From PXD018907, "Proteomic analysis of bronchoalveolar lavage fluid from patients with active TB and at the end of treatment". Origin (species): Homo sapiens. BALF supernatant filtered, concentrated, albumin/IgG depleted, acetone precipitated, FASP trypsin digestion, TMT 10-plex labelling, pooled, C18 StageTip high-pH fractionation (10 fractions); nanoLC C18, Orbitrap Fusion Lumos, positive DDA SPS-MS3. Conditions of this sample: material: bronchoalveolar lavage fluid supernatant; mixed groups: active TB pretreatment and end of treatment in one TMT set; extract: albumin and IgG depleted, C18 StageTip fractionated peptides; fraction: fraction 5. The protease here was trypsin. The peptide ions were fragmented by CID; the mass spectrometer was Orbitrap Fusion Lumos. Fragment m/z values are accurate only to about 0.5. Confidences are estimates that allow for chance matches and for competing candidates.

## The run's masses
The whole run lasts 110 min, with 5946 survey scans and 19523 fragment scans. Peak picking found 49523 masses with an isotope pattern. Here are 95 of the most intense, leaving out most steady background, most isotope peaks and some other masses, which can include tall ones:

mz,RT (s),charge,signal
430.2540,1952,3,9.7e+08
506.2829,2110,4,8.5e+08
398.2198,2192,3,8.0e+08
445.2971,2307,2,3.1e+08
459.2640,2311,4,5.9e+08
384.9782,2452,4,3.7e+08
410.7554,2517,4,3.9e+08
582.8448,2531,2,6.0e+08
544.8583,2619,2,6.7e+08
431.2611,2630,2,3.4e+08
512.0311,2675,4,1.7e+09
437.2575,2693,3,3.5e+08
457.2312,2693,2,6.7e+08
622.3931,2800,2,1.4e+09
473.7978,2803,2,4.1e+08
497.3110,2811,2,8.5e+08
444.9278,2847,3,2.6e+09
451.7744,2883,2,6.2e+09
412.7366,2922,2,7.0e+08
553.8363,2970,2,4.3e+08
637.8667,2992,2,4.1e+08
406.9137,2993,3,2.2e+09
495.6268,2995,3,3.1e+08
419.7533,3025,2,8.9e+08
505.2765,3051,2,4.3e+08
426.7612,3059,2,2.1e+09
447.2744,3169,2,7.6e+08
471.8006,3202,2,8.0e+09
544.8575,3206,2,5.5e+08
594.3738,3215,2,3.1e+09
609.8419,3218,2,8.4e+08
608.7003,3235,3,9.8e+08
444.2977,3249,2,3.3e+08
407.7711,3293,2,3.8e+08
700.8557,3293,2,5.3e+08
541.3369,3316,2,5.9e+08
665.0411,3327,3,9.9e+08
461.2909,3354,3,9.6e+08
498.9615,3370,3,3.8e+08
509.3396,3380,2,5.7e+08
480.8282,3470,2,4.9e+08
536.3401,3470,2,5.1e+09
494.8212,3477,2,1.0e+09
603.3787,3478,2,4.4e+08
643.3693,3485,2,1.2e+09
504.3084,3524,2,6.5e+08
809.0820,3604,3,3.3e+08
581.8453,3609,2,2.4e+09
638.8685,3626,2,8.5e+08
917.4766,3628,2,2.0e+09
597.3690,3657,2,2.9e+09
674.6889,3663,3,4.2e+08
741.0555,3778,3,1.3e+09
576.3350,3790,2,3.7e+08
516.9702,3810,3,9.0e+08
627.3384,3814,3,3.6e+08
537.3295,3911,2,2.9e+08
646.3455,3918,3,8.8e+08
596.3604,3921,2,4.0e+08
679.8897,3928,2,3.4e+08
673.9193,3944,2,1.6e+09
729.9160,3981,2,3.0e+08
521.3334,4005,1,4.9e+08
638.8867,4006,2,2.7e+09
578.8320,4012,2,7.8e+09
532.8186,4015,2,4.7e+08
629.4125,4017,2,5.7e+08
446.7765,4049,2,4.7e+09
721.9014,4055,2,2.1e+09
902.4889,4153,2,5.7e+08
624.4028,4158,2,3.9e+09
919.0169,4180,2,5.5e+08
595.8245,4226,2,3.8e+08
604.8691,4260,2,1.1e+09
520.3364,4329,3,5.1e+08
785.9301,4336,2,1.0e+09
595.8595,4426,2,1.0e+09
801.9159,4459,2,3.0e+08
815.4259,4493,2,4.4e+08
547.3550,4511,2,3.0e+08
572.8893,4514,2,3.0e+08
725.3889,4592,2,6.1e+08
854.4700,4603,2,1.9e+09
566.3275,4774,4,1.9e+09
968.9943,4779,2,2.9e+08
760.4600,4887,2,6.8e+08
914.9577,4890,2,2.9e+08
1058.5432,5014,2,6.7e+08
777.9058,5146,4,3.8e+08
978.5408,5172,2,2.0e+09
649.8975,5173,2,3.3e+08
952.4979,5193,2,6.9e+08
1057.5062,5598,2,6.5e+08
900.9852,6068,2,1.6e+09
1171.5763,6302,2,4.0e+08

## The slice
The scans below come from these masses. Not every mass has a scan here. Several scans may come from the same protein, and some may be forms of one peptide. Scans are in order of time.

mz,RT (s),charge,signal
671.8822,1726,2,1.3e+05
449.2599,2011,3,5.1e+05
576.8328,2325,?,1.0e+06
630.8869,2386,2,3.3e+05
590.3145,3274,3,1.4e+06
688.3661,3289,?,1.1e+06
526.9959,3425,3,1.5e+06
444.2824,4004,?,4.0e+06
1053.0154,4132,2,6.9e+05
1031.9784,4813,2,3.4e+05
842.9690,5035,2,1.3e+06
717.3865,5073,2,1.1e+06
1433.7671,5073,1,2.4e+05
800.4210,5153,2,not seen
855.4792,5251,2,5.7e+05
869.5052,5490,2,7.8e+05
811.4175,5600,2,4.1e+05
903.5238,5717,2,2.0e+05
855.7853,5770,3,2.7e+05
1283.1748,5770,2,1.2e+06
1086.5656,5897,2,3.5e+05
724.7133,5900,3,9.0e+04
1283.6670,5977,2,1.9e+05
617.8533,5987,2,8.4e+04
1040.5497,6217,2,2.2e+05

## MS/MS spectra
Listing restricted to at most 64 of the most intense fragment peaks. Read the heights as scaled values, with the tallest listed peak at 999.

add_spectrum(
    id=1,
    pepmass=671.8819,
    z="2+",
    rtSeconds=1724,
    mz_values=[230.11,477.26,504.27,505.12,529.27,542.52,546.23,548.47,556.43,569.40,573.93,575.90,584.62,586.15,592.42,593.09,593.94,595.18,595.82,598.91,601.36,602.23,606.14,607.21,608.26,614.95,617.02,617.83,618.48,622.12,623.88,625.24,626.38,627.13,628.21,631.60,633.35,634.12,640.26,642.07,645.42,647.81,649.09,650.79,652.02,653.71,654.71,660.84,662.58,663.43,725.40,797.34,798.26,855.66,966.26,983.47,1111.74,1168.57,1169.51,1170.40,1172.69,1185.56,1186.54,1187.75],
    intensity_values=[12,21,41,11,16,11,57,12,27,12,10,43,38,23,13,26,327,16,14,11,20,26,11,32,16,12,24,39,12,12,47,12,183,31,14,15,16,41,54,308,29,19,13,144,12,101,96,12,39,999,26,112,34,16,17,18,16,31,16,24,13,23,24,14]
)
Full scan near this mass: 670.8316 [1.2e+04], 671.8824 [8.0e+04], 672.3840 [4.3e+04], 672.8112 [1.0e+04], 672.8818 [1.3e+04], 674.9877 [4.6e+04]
Peak annotations: 797.34: y7, 477.26: y8(2+) +R, 546.23: b2 +[TMT6plex]-C[Carbamidomethyl]R, 1168.57: b8, 626.38: b3-NH3, 725.40: b4-NH3, 798.26: y7+i, 1169.51: b8+i
Proposed peptides:
1) [TMT6plex]-C[Carbamidomethyl]RPVLQQGR (confidence 99%)
From: Clathrin heavy chain 1 (CLTC, Q00610)

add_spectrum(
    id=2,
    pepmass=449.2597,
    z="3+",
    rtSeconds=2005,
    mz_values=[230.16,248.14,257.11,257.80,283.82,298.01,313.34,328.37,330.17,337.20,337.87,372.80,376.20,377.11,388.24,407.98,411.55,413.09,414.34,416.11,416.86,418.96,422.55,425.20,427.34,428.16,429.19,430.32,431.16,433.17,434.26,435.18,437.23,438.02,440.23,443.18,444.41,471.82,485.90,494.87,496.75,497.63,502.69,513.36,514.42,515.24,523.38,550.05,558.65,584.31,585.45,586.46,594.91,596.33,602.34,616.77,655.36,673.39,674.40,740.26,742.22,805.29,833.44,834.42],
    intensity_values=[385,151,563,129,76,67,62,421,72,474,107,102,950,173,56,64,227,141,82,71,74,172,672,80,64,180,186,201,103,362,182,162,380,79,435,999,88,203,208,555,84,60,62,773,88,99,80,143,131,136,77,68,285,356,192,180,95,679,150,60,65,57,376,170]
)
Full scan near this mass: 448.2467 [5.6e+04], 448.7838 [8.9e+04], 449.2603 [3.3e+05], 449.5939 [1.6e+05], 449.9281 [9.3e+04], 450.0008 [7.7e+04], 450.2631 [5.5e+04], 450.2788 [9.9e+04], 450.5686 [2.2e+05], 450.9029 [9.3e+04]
Peak annotations: 376.20: y1 +K[TMT6plex], 513.36: y2 +H, 372.80: y4(2+) +AC[Carbamidomethyl], 523.38: y7(2+) +ITS, 414.34: b2 +[TMT6plex]-AI, 515.24: b3 +T, 602.34: b4 +S, 337.20: b5(2+) +A, 833.44: b6 +C[Carbamidomethyl], 485.90: b7(2+) +H, 584.31: b4-H2O, 328.37: b5-H2O(2+), 655.36: y3-H2O or b5-H2O, 673.39: y3 or b5, 443.18: precursor-H2O(3+), 377.11: y1+i, 514.42: y2+i, 834.42: b6+i
Proposed peptides:
1) [TMT6plex]-AITSAC[Carbamidomethyl]HK[TMT6plex] (confidence 99%)
From: Protein S100-P (S100P, P25815)

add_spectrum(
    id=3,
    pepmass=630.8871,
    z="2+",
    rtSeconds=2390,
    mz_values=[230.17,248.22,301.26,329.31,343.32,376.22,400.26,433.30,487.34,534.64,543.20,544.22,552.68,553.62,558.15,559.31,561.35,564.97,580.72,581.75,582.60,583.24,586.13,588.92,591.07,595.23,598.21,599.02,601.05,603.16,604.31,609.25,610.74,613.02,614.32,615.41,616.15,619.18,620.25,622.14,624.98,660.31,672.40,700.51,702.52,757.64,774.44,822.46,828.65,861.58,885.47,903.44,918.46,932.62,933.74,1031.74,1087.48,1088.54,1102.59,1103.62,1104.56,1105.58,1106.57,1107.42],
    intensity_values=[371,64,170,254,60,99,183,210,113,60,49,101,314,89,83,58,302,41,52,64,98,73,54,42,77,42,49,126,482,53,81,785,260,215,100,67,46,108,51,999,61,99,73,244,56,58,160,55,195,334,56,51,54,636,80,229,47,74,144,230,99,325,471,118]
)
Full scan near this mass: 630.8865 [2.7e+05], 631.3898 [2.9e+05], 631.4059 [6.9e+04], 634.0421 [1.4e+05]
Peak annotations: 376.22: y1 +K[TMT6plex], 433.30: y2 +G, 561.35: y3 +Q, 660.31: y4 +V, 774.44: y5 +N, 861.58: y6 +S, 932.62: y7 +A, 329.31: b1 +[TMT6plex]-V, 400.26: b2 +A, 487.34: b3 +S, 700.51: b5 +NV, 828.65: b6 +Q, 885.47: b7 +G, 583.24: b4-H2O, 301.26: a1, 672.40: a5, 622.14: precursor-H2O(2+), 933.74: y7+i
Proposed peptides:
1) [TMT6plex]-VASNVQGK[TMT6plex] (confidence 99%)
From: Macrophage colony-stimulating factor 1 receptor (CSF1R, P07333)

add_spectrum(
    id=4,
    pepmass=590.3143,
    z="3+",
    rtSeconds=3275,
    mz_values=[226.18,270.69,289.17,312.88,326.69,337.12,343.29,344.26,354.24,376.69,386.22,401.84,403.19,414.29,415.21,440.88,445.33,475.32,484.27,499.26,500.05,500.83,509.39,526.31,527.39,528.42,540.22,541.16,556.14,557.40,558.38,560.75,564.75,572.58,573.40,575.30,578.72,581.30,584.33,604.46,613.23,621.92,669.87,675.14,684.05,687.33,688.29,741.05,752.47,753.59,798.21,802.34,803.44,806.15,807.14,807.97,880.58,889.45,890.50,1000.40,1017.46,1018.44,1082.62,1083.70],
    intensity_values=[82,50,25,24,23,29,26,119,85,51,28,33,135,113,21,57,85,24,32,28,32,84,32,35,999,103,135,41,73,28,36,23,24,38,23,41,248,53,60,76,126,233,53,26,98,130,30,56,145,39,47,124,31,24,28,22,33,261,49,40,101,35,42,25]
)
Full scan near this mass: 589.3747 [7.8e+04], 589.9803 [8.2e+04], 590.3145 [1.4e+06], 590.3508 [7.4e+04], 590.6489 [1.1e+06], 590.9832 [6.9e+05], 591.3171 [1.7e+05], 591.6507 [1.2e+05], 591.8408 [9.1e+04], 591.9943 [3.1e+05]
Peak annotations: 289.17: y2 +NR, 403.19: y3 +N, 540.22: y4 +H, 687.33: y5 +F, 344.26: y5(2+), 802.34: y6 +D, 401.84: y6(2+), 889.45: y7 +S, 445.33: y7(2+), 1017.46: y8 +Q, 621.92: y10(2+) +PQ, 343.29: b1 +[TMT6plex]-L, 414.29: b2 +A, 527.39: b3 +I, 752.47: b5 +PQ, 880.58: b6 +Q, 440.88: b6(2+), 484.27: b7(2+) +S, 1082.62: b8 +D, 684.05: b10(2+) +FH, 741.05: b11(2+) +N, 613.23: y10-NH3(2+) or y10-H2O(2+), 415.21: b2+i, 528.42: b3+i, 541.16: y4+i, 688.29: y5+i, 753.59: b5+i, 803.44: y6+i, 890.50: y7+i, 1018.44: y8+i, 1083.70: b8+i
Proposed peptides:
1) [TMT6plex]-LAIPQQSDFHNNR (confidence 99%)
From: Macrophage colony-stimulating factor 1 receptor (CSF1R, P07333)

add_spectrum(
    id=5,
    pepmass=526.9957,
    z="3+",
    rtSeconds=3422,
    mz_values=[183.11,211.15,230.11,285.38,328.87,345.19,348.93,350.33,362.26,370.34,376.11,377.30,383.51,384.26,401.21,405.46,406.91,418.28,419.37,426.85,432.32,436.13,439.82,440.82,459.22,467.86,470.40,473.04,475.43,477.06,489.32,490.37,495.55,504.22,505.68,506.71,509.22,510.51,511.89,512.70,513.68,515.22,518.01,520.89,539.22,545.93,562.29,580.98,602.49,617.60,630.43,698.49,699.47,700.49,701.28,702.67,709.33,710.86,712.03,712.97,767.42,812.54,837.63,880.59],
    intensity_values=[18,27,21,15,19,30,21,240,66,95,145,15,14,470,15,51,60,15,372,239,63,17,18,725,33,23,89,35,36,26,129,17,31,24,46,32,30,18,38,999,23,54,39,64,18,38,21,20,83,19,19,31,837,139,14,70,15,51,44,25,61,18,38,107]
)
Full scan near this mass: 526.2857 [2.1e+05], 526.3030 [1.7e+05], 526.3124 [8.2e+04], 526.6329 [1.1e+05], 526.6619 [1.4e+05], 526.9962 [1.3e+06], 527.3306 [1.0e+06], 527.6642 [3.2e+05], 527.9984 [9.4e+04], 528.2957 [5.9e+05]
Peak annotations: 489.32: y2 +IK[TMT6plex], 699.47: y4 +PL, 350.33: y4(2+), 812.54: y5 +L, 406.91: y5(2+), 475.43: y6(2+) +H, 345.19: b1 +[TMT6plex]-D, 767.42: b4 +RQ[Deamidated]H, 384.26: b4(2+), 880.59: b5 +L, 440.82: b5(2+), 545.93: b7(2+) +PL, 376.11: y1 or b4-NH3(2+), 602.49: y3 or b8(2+), 490.37: y2+i, 700.49: y4+i
Proposed peptides:
1) [TMT6plex]-DRQ[Deamidated]HLPLIK[TMT6plex] (confidence 70%)
2) [TMT6plex]-DR[Deamidated]QHLPLIK[TMT6plex] (confidence 30%)
The site of the modification is ambiguous.
From: Fibrinogen alpha chain (FGA, P02671)

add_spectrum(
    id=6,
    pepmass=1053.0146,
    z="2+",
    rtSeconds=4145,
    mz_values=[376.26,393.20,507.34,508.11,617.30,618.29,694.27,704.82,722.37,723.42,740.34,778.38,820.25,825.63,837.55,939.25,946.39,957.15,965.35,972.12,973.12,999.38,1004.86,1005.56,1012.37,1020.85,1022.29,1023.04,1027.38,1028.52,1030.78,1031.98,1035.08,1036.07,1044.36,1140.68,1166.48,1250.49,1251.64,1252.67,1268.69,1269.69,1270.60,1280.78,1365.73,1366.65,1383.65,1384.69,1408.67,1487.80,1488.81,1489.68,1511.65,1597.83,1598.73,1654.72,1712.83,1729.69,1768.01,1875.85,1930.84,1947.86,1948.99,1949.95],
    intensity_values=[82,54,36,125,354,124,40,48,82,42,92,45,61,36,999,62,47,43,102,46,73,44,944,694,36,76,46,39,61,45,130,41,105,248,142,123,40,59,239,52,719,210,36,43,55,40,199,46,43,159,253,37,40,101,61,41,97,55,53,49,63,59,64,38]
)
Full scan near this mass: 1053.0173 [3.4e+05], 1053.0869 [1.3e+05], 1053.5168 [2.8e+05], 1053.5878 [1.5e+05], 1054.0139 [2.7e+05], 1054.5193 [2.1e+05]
Peak annotations: 825.63: y6, 1140.68: y9 +SNN, 1268.69: y10 +Q, 1383.65: y11 +N[Deamidated], 1511.65: y12 +Q, 1712.83: y14 +NS, 393.20: b1 +[TMT6plex]-Y, 507.34: b2 +N, 722.37: b4 +SQ, 837.55: b5 +N[Deamidated], 965.35: b6 +Q, 1166.48: b8 +SN, 1280.78: b9 +N, 1408.67: b10 +Q, 1654.72: b12 +FV, 1768.01: b13 +L, 1930.84: b14 +Y, 1251.64: y10-NH3, 1365.73: y11-H2O, 820.25: b5-NH3, 1044.36: precursor-H2O(2+), 723.42: b4+i, 1269.69: y10+i, 1384.69: y11+i
Proposed peptides:
1) [TMT6plex]-YNSQN[Deamidated]QSNNQFVLYR (confidence 99%)
From: Kininogen-1 (KNG1, P01042)

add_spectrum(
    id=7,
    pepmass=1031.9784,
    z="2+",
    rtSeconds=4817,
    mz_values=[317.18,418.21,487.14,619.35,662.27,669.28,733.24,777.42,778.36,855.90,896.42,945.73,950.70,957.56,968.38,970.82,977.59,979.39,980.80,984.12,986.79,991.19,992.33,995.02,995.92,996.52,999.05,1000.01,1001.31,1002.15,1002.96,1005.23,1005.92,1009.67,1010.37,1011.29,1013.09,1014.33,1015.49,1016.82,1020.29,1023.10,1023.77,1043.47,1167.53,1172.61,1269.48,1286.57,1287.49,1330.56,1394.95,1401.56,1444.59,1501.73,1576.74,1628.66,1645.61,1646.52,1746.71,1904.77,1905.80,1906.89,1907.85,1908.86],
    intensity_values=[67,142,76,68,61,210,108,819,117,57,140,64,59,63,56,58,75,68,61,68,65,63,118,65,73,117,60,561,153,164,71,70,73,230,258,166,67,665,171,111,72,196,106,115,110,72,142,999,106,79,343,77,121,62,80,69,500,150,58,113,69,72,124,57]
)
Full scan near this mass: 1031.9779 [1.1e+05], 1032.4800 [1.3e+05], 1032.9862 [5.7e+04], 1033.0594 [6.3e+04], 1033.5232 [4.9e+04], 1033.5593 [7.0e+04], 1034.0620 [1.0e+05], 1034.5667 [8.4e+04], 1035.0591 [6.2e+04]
Peak annotations: 619.35: y5, 733.24: y6 +N, 896.42: y7 +Y, 1043.47: y8 +F, 1172.61: y9 +E, 1286.57: y10 +N, 1401.56: y11 +D, 1645.61: y13 +PF, 1746.71: y14 +T, 317.18: b1 +[TMT6plex]-S, 418.21: b2 +T, 662.27: b4 +PF, 777.42: b5 +D, 1167.53: b8 +NEF, 1330.56: b9 +Y, 1444.59: b10 +N, 1501.73: b11 +G, 1269.48: y10-NH3, 1628.66: y13-NH3, 1023.10: precursor-H2O(2+), 1023.77: precursor-NH3(2+), 778.36: b5+i, 1287.49: y10+i, 1646.52: y13+i
Proposed peptides:
1) [TMT6plex]-STPFDNEFYNGLC[Carbamidomethyl]NR (confidence 99%)
From: Complement component C9 (C9, P02748)

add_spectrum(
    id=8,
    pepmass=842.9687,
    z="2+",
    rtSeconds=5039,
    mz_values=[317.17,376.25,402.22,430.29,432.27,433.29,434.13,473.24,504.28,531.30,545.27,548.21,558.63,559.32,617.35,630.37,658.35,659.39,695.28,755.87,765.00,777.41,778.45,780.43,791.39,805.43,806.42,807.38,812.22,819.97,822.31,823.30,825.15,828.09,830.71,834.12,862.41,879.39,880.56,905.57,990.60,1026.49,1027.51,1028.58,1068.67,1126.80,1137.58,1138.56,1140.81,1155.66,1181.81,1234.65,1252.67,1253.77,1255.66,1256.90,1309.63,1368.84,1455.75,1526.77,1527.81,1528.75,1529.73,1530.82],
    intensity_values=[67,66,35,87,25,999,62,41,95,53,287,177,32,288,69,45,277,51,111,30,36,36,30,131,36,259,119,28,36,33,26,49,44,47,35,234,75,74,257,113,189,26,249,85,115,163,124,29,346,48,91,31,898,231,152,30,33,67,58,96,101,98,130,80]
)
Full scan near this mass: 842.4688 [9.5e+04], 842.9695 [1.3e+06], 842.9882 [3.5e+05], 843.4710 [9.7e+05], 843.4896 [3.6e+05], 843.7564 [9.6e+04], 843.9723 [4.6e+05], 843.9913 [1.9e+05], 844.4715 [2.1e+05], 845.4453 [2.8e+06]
Peak annotations: 376.25: y1 +K[TMT6plex], 433.29: y2 +G, 548.21: y3 +N[Deamidated], 695.28: y4 +F, 823.30: y5 +Q, 880.56: y6 +G, 1027.51: y7 +F, 1126.80: y8 +V, 1255.66: y9 +E, 1368.84: y10 +I, 317.17: b1 +[TMT6plex]-S, 430.29: b2 +I, 559.32: b3 +E, 658.35: b4 +V, 805.43: b5 +F, 990.60: b7 +GQ, 1137.58: b8 +F, 1252.67: b9 +N[Deamidated], 1309.63: b10 +G, 1234.65: b9-H2O, 402.22: a2, 630.37: a4, 777.41: a5, 834.12: precursor-H2O(2+), 434.13: y2+i, 659.39: b4+i, 1028.58: y7+i, 1138.56: b8+i, 1253.77: b9+i
Proposed peptides:
1) [TMT6plex]-SIEVFGQFN[Deamidated]GK[TMT6plex] (confidence 99%)
From: Complement component C9 (C9, P02748)

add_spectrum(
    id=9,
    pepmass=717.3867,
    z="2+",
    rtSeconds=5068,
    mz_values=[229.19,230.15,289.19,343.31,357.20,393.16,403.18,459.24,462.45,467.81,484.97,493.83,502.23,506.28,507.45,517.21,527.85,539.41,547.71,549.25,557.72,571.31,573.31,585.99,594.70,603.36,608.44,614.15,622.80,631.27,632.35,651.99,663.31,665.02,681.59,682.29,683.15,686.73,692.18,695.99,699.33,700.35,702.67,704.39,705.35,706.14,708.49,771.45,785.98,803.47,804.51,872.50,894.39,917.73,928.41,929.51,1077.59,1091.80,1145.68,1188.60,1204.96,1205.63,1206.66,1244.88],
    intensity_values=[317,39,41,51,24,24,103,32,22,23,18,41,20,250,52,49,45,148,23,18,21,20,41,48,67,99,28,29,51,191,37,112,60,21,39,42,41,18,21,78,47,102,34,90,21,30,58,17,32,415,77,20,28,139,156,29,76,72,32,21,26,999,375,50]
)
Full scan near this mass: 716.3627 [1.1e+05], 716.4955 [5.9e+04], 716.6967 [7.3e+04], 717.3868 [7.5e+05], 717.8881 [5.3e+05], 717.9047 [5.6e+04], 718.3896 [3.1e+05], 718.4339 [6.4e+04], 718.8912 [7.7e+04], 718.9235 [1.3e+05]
Peak annotations: 229.19: y2 +PL, 357.20: y3 +Q, 517.21: y4 +C[Carbamidomethyl], 631.27: y5 +N, 928.41: y8 +PTV, 343.31: b1 +[TMT6plex]-I, 506.28: b2 +Y, 603.36: b3 +P, 704.39: b4 +T, 803.47: b5 +V, 917.73: b6 +N, 1077.59: b7 +C[Carbamidomethyl], 1205.63: b8 +Q, 1188.60: b8-NH3, 708.49: precursor-H2O(2+), 507.45: b2+i, 632.35: y5+i, 705.35: b4+i, 804.51: b5+i, 929.51: y8+i, 1206.66: b8+i
Proposed peptides:
1) [TMT6plex]-IYPTVNC[Carbamidomethyl]QPL (confidence 99%)
From: Kininogen-1 (KNG1, P01042)

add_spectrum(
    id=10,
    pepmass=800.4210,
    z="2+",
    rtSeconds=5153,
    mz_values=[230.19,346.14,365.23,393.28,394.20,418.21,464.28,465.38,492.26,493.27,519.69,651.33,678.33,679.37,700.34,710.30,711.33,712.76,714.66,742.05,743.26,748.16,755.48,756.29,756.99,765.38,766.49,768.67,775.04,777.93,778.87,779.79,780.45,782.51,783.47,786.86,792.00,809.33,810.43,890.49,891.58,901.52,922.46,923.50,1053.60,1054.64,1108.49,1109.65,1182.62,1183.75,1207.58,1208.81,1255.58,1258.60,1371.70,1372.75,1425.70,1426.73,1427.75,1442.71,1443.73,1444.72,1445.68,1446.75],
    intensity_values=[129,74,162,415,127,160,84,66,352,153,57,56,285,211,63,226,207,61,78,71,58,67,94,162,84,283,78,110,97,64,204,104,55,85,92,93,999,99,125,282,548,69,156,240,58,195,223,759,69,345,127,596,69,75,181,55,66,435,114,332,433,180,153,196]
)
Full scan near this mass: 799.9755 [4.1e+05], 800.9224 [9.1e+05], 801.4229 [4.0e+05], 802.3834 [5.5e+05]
Peak annotations: 418.21: y3 +QDR, 710.30: y5 +YE, 809.33: y6 +V, 922.46: y7 +L, 1108.49: y8 +W, 1207.58: y9 +V, 393.28: b1 +[TMT6plex]-Y, 492.26: b2 +V, 678.33: b3 +W, 890.49: b5 +LV, 1053.60: b6 +Y, 1182.62: b7 +E, 1425.70: b9 +QD, 365.23: a1, 464.28: a2, 394.20: b1+i, 493.27: b2+i
Proposed peptides:
1) [TMT6plex]-YVWLVYEQDR (confidence 99%)
From: Phosphatidylethanolamine-binding protein 1 (PEBP1, P30086)

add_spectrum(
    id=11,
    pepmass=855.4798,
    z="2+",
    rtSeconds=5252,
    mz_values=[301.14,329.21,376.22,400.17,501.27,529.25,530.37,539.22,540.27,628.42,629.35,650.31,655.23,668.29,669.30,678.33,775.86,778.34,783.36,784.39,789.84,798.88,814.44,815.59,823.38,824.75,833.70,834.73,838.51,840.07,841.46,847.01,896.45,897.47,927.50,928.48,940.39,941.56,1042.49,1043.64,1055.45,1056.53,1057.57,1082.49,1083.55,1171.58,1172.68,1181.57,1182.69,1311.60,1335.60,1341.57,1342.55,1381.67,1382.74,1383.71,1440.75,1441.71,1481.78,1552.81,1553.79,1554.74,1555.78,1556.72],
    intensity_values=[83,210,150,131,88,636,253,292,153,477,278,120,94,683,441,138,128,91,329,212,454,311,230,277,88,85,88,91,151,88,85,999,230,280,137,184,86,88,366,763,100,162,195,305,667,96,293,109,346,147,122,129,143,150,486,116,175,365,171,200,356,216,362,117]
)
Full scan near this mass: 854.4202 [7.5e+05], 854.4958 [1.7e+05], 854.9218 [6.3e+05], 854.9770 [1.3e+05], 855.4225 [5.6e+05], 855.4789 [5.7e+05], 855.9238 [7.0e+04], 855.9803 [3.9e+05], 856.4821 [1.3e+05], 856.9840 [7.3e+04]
Peak annotations: 376.22: y1 +K[TMT6plex], 539.22: y2 +Y, 668.29: y3 +E, 783.36: y4 +D, 896.45: y5 +L, 1082.49: y6 +W, 1181.57: y7 +V, 1381.67: y9 +AE, 329.21: b1 +[TMT6plex]-V, 400.17: b2 +A, 529.25: b3 +E, 628.42: b4 +V, 814.44: b5 +W, 927.50: b6 +L, 1042.49: b7 +D, 1171.58: b8 +E, 650.31: y3-H2O, 301.14: a1, 501.27: a3, 530.37: b3+i, 784.39: y4+i
Proposed peptides:
1) [TMT6plex]-VAEVWLDEYK[TMT6plex] (confidence 99%)
From: Polypeptide N-acetylgalactosaminyltransferase 5 (GALNT5, Q7Z7M9)

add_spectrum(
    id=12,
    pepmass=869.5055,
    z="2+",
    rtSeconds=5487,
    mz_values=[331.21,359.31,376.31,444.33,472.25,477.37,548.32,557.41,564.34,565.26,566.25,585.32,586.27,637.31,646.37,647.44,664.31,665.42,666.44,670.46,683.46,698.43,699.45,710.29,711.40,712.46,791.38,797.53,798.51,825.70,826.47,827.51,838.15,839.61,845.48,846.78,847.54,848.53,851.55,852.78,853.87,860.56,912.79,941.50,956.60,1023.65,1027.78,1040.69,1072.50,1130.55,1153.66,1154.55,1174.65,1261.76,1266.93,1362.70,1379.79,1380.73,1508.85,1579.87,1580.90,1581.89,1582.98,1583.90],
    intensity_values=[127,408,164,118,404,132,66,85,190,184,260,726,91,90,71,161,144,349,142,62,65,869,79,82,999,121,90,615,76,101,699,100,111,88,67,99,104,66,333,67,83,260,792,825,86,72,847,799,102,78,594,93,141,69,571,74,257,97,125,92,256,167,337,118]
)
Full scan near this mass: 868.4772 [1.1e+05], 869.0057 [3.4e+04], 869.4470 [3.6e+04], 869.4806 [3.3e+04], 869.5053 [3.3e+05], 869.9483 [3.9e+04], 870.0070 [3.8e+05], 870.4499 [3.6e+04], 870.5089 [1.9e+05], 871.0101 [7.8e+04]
Peak annotations: 376.31: y1 +K[TMT6plex], 477.37: y2 +T, 564.34: y3 +S, 711.40: y4 +F, 826.47: y5 +D, 941.50: y6 +D, 1040.69: y7 +V, 1153.66: y8 +L, 1266.93: y9 +L, 1379.79: y10 +I, 359.31: b1 +[TMT6plex]-E, 472.25: b2 +I, 585.32: b3 +L, 698.43: b4 +L, 797.53: b5 +V, 912.79: b6 +D, 1027.78: b7 +D, 1174.65: b8 +F, 1261.76: b9 +S, 1023.65: y7-NH3, 331.21: a1, 444.33: a2, 557.41: a3, 670.46: a4, 860.56: precursor-H2O(2+), 586.27: b3+i, 699.45: b4+i, 712.46: y4+i, 798.51: b5+i, 827.51: y5+i, 1154.55: y8+i, 1380.73: y10+i
Proposed peptides:
1) [TMT6plex]-EILLVDDFSTK[TMT6plex] (confidence 99%)
From: Polypeptide N-acetylgalactosaminyltransferase 5 (GALNT5, Q7Z7M9)

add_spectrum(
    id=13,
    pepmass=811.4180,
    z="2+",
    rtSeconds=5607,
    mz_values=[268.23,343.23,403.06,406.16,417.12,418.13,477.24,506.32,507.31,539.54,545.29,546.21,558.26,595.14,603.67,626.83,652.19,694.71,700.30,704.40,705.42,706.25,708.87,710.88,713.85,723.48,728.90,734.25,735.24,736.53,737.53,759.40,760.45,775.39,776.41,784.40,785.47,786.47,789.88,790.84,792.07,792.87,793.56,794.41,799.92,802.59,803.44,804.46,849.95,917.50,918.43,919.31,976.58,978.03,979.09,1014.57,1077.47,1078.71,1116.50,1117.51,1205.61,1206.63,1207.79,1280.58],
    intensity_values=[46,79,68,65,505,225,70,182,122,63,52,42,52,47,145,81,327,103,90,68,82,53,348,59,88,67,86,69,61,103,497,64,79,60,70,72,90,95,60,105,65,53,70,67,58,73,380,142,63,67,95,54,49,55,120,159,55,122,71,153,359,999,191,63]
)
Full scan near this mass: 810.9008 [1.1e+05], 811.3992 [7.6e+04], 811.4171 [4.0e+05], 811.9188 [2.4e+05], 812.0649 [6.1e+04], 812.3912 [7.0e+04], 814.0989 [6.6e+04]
Against scan 9, this peptide measures about 188.06 Da heavier. Recurring here: that scan's b1, b2, b4, b5, b6, b7 and b8. Moved by the same mass: that scan's y2 to 417.12 (y4 here), y3 to 545.29 (y5 here), y4 to 705.42 (y6 here), y8 to 1116.50 (y10 here).
Peak annotations: 417.12: y4, 545.29: y5 +Q, 705.42: y6 +C[Carbamidomethyl], 918.43: y8 +VN, 1116.50: y10 +PT, 343.23: b1 +[TMT6plex]-I, 506.32: b2 +Y, 704.40: b4 +PT, 803.44: b5 +V, 917.50: b6 +N, 1077.47: b7 +C[Carbamidomethyl], 1205.61: b8 +Q, 785.47: b5-H2O, 786.47: b5-NH3, 775.39: a5, 802.59: precursor-H2O(2+), 804.46: b5+i, 919.31: y8+i
Proposed peptides:
1) [TMT6plex]-IYPTVNC[Carbamidomethyl]QPLGM (confidence 99%)
From: Kininogen-1 (KNG1, P01042)

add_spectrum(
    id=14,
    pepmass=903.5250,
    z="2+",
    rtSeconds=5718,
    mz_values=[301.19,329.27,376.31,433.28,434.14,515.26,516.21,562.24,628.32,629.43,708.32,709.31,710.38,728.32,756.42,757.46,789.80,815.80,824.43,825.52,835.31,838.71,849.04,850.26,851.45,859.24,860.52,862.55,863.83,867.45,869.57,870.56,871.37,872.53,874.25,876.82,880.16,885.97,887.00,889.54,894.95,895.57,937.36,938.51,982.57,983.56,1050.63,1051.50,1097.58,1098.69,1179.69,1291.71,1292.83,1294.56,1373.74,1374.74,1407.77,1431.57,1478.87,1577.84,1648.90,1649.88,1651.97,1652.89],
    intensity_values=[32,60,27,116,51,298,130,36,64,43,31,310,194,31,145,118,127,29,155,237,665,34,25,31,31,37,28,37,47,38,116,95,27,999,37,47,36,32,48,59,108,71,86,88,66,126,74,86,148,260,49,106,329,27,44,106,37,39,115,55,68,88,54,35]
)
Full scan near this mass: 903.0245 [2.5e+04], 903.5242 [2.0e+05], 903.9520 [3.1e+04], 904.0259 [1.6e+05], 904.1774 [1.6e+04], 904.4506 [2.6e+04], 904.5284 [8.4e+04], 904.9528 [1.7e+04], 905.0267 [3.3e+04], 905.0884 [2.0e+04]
Peak annotations: 376.31: y1 +K[TMT6plex], 433.28: y2 +G, 562.24: y3 +E, 709.31: y4 +F, 824.43: y5 +D, 937.36: y6 +I, 1050.63: y7 +L, 1291.71: y9 +LQ, 329.27: b1 +[TMT6plex]-V, 515.26: b3 +AD, 628.32: b4 +L, 756.42: b5 +Q, 869.57: b6 +L, 982.57: b7 +I, 1097.58: b8 +D, 1373.74: b10 +FE, 301.19: a1, 516.21: b3+i
Proposed peptides:
1) [TMT6plex]-VADLQLIDFEGK[TMT6plex] (confidence 99%)
From: Calcium-binding protein 39 (CAB39, Q9Y376)

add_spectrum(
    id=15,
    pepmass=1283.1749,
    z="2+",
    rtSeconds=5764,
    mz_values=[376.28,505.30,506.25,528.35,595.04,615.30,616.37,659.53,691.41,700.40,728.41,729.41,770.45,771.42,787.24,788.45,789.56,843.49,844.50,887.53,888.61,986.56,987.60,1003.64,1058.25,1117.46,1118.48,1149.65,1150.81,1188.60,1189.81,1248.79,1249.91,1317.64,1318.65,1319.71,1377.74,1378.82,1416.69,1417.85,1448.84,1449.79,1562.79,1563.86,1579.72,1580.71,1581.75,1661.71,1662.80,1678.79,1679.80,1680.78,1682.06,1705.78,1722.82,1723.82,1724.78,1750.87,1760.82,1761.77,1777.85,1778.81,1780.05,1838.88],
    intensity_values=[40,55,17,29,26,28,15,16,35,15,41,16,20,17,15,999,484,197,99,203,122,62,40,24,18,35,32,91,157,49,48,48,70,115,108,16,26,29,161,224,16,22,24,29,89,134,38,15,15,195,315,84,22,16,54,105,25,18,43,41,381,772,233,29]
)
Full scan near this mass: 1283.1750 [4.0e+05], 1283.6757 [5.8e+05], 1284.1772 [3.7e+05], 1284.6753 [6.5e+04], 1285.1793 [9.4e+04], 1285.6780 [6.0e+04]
Peak annotations: 376.28: y1 +K[TMT6plex], 505.30: y2 +E, 691.41: y3 +W, 788.45: y4 +P, 887.53: y5 +V, 1149.65: y7 +YV, 1248.79: y8 +V, 1377.74: y9 +E, 1448.84: y10 +A, 1722.82: y12 +C[Carbamidomethyl]N, 528.35: b3 +[TMT6plex]-LGQ, 615.30: b4 +S, 728.41: b5 +L, 843.49: b6 +D, 1003.64: b7 +C[Carbamidomethyl], 1117.46: b8 +N, 1188.60: b9 +A, 1317.64: b10 +E, 1416.69: b11 +V, 1579.72: b12 +Y, 1678.79: b13 +V, 1777.85: b14 +V, 770.45: y4-H2O, 1760.82: b14-NH3, 700.40: a5, 506.25: y2+i, 729.41: b5+i, 789.56: y4+i, 844.50: b6+i, 888.61: y5+i, 1318.65: b10+i, 1761.77: b14-NH3+i
Proposed peptides:
1) [TMT6plex]-LGQSLDC[Carbamidomethyl]NAEVYVVPWEK[TMT6plex] (confidence 99%)
From: Kininogen-1 (KNG1, P01042)

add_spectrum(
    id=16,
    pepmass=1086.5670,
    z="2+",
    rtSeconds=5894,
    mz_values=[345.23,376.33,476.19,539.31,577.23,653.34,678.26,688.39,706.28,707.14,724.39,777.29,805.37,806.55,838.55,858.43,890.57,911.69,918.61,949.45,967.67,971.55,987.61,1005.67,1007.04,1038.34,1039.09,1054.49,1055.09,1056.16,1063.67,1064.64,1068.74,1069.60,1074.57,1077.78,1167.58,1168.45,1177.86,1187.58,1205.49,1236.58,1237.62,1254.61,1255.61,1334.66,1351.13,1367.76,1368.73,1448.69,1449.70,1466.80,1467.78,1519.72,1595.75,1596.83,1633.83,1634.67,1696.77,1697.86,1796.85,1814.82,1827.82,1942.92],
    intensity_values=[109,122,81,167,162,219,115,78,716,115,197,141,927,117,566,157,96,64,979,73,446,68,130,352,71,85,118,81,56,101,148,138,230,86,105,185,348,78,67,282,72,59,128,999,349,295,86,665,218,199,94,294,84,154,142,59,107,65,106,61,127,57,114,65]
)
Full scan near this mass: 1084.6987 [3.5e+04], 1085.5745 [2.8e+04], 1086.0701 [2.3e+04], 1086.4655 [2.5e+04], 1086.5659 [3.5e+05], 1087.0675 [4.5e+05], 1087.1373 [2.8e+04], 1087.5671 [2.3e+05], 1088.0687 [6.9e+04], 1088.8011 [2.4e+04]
Peak annotations: 376.33: y1 +K[TMT6plex], 539.31: y2 +Y, 653.34: y3 +N, 724.39: y4 +A, 838.55: y5 +N, 967.67: y6 +E, 1167.58: y8 +SL, 1254.61: y9 +S, 1367.76: y10 +I, 1466.80: y11 +V, 1595.75: y12 +E, 1696.77: y13 +T, 1827.82: y14 +M, 345.23: b1 +[TMT6plex]-D, 476.19: b2 +M, 577.23: b3 +T, 706.28: b4 +E, 805.37: b5 +V, 918.61: b6 +I, 1005.67: b7 +S, 1205.49: b9 +SL, 1334.66: b10 +E, 1448.69: b11 +N, 1519.72: b12 +A, 1633.83: b13 +N, 1796.85: b14 +Y, 949.45: y6-H2O, 1236.58: y9-H2O, 1237.62: y9-NH3, 688.39: b4-H2O, 1074.57: b8-H2O, 1187.58: b9-H2O, 678.26: a4, 777.29: a5, 1077.78: precursor-H2O(2+), 707.14: b4+i, 806.55: b5+i, 1168.45: y8+i, 1255.61: y9+i, 1368.73: y10+i, 1449.70: b11+i, 1467.78: y11+i, 1596.83: y12+i, 1634.67: b13+i, 1697.86: y13+i
Proposed peptides:
1) [TMT6plex]-DMTEVISSLENANYK[TMT6plex] (confidence 99%)
From: Complement C2 (C2, P06681)

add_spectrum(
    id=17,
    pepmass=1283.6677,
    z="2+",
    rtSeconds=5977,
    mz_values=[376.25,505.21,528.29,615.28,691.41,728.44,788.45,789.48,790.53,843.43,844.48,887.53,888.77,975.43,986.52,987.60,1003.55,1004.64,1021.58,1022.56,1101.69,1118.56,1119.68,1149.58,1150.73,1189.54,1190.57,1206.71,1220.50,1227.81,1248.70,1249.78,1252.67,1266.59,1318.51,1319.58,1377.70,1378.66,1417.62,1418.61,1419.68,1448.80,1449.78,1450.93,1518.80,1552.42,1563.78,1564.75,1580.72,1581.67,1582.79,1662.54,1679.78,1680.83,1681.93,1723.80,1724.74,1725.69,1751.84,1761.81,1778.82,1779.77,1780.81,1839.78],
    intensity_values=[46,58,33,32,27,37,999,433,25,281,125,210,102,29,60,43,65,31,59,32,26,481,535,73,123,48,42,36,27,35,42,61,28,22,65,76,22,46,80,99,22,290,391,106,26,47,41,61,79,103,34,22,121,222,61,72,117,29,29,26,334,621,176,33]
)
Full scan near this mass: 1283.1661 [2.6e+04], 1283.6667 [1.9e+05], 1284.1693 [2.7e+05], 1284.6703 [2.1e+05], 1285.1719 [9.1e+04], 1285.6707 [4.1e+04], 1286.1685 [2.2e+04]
Relative to scan 15, the neutral mass is about 0.99 Da heavier. The peaks in common include that scan's y2, y3, y4, y5, y7, y8, y9 and y10.
Peak annotations: 376.25: y1 +K[TMT6plex], 505.21: y2 +E, 691.41: y3 +W, 788.45: y4 +P, 887.53: y5 +V, 1149.58: y7 +YV, 1248.70: y8 +V, 1377.70: y9 +E, 1448.80: y10 +A, 1723.80: y12 +C[Carbamidomethyl]N[Deamidated], 528.29: b3 +[TMT6plex]-LGQ, 615.28: b4 +S, 728.44: b5 +L, 843.43: b6 +D, 1003.55: b7 +C[Carbamidomethyl], 1118.56: b8 +N[Deamidated], 1189.54: b9 +A, 1318.51: b10 +E, 1417.62: b11 +V, 1580.72: b12 +Y, 1679.78: b13 +V, 1778.82: b14 +V, 1761.81: b14-NH3, 975.43: a7, 789.48: y4+i, 844.48: b6+i, 1004.64: b7+i, 1190.57: b9+i
Proposed peptides:
1) [TMT6plex]-LGQSLDC[Carbamidomethyl]N[Deamidated]AEVYVVPWEK[TMT6plex] (confidence 99%)
From: Kininogen-1 (KNG1, P01042)

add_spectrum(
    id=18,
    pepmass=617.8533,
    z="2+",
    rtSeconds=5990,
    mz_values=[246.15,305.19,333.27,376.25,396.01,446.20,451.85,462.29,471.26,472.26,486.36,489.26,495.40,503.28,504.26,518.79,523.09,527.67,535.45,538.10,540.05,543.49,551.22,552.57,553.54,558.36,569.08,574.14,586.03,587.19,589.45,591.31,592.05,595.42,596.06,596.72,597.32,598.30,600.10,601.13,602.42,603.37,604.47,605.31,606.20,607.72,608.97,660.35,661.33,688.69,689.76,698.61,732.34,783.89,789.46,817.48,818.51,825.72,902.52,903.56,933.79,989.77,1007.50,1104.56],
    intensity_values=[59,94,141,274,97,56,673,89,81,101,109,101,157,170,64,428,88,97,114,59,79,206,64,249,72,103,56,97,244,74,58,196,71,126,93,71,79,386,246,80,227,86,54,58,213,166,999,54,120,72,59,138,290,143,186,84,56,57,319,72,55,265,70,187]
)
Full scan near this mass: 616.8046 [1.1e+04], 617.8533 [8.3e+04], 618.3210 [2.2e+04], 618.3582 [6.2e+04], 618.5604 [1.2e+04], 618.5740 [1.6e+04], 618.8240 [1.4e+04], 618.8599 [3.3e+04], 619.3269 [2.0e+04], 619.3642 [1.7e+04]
Peak annotations: 246.15: y2 +NI, 333.27: y3 +S, 446.20: y4 +L, 503.28: y5 +G, 472.26: b3 +[TMT6plex]-QGG, 732.34: b5 +FL, 789.46: b6 +G, 902.52: b7 +L, 486.36: y5-NH3, 602.42: b4-NH3, 591.31: a4, 608.97: precursor-H2O(2+), 504.26: y5+i, 603.37: b4-NH3+i, 903.56: b7+i
Proposed peptides:
1) [TMT6plex]-QGGFLGLSNI (confidence 99%)
From: Mucin-1 (MUC1, P15941)

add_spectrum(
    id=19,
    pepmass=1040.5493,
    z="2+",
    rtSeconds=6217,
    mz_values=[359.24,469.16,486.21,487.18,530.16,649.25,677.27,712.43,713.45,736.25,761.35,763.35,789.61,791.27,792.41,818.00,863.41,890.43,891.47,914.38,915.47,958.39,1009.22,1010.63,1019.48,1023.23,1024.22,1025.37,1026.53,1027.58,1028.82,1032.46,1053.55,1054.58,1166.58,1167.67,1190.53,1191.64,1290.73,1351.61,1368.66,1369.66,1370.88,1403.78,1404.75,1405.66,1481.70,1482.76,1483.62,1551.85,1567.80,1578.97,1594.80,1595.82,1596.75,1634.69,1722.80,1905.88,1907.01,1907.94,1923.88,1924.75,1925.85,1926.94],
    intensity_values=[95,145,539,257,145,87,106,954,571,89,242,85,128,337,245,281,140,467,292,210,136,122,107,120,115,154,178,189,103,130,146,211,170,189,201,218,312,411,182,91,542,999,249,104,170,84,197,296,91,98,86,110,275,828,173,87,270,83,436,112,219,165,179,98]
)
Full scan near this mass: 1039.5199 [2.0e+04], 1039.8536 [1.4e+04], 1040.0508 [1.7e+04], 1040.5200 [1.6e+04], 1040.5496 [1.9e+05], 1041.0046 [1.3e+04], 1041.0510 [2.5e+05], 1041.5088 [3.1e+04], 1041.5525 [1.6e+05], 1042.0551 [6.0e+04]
Peak annotations: 486.21: y4, 712.43: y6 +LI, 914.38: y8 +SD, 1027.58: y9 +L, 1190.53: y10 +Y, 1403.78: y12 +NV, 359.24: b1 +[TMT6plex]-E, 530.16: b3 +GN, 677.27: b4 +F, 791.27: b5 +N, 890.43: b6 +V, 1053.55: b7 +Y, 1166.58: b8 +L, 1368.66: b10 +SD, 1481.70: b11 +L, 1594.80: b12 +I, 1905.88: b15 +PVD, 469.16: y4-NH3, 1351.61: b10-NH3, 649.25: a4, 763.35: a5, 713.45: y6+i, 891.47: b6+i, 915.47: y8+i
Proposed peptides:
1) [TMT6plex]-EGNFNVYLSDLIPVDR (confidence 99%)
From: Polypeptide N-acetylgalactosaminyltransferase 5 (GALNT5, Q7Z7M9)

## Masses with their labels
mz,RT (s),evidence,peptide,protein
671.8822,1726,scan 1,[TMT6plex]-C[Carbamidomethyl]RPVLQQGR,CLTC
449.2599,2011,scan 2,[TMT6plex]-AITSAC[Carbamidomethyl]HK[TMT6plex],S100P
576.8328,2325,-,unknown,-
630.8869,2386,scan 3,[TMT6plex]-VASNVQGK[TMT6plex],CSF1R
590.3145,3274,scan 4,[TMT6plex]-LAIPQQSDFHNNR,CSF1R
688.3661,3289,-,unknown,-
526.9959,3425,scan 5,[TMT6plex]-DRQ[Deamidated]HLPLIK[TMT6plex] (site uncertain),FGA
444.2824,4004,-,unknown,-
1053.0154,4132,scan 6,[TMT6plex]-YNSQN[Deamidated]QSNNQFVLYR,KNG1
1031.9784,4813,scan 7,[TMT6plex]-STPFDNEFYNGLC[Carbamidomethyl]NR,C9
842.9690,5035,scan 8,[TMT6plex]-SIEVFGQFN[Deamidated]GK[TMT6plex],C9
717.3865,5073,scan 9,[TMT6plex]-IYPTVNC[Carbamidomethyl]QPL,KNG1
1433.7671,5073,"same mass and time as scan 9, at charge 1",[TMT6plex]-IYPTVNC[Carbamidomethyl]QPL,KNG1
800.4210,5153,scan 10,[TMT6plex]-YVWLVYEQDR,PEBP1
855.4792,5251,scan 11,[TMT6plex]-VAEVWLDEYK[TMT6plex],GALNT5
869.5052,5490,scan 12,[TMT6plex]-EILLVDDFSTK[TMT6plex],GALNT5
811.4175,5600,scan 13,[TMT6plex]-IYPTVNC[Carbamidomethyl]QPLGM,KNG1
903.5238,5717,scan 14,[TMT6plex]-VADLQLIDFEGK[TMT6plex],CAB39
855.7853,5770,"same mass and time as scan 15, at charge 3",[TMT6plex]-LGQSLDC[Carbamidomethyl]NAEVYVVPWEK[TMT6plex],KNG1
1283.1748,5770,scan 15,[TMT6plex]-LGQSLDC[Carbamidomethyl]NAEVYVVPWEK[TMT6plex],KNG1
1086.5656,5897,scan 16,[TMT6plex]-DMTEVISSLENANYK[TMT6plex],C2
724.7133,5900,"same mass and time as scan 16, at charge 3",[TMT6plex]-DMTEVISSLENANYK[TMT6plex],C2
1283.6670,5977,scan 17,[TMT6plex]-LGQSLDC[Carbamidomethyl]N[Deamidated]AEVYVVPWEK[TMT6plex],KNG1
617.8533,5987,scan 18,[TMT6plex]-QGGFLGLSNI,MUC1
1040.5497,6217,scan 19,[TMT6plex]-EGNFNVYLSDLIPVDR,GALNT5

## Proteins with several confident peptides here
- Scans 3 and 4: 2 peptides of Macrophage colony-stimulating factor 1 receptor (CSF1R, P07333). These scans cover residues 244-256 and 279-286 of its 972 residues.
- Scans 6, 9, 13, 15 and 17: 4 peptides of Kininogen-1 (KNG1, P01042). These scans cover residues 44-58, 345-362 and 364-375 of its 644 residues.
- Scans 7 and 8: 2 peptides of Complement component C9 (C9, P02748). These scans cover residues 66-76 and 169-183 of its 559 residues.
- Scans 11, 12 and 19: 3 peptides of Polypeptide N-acetylgalactosaminyltransferase 5 (GALNT5, Q7Z7M9). These scans cover residues 461-476, 530-540 and 748-757 of its 940 residues.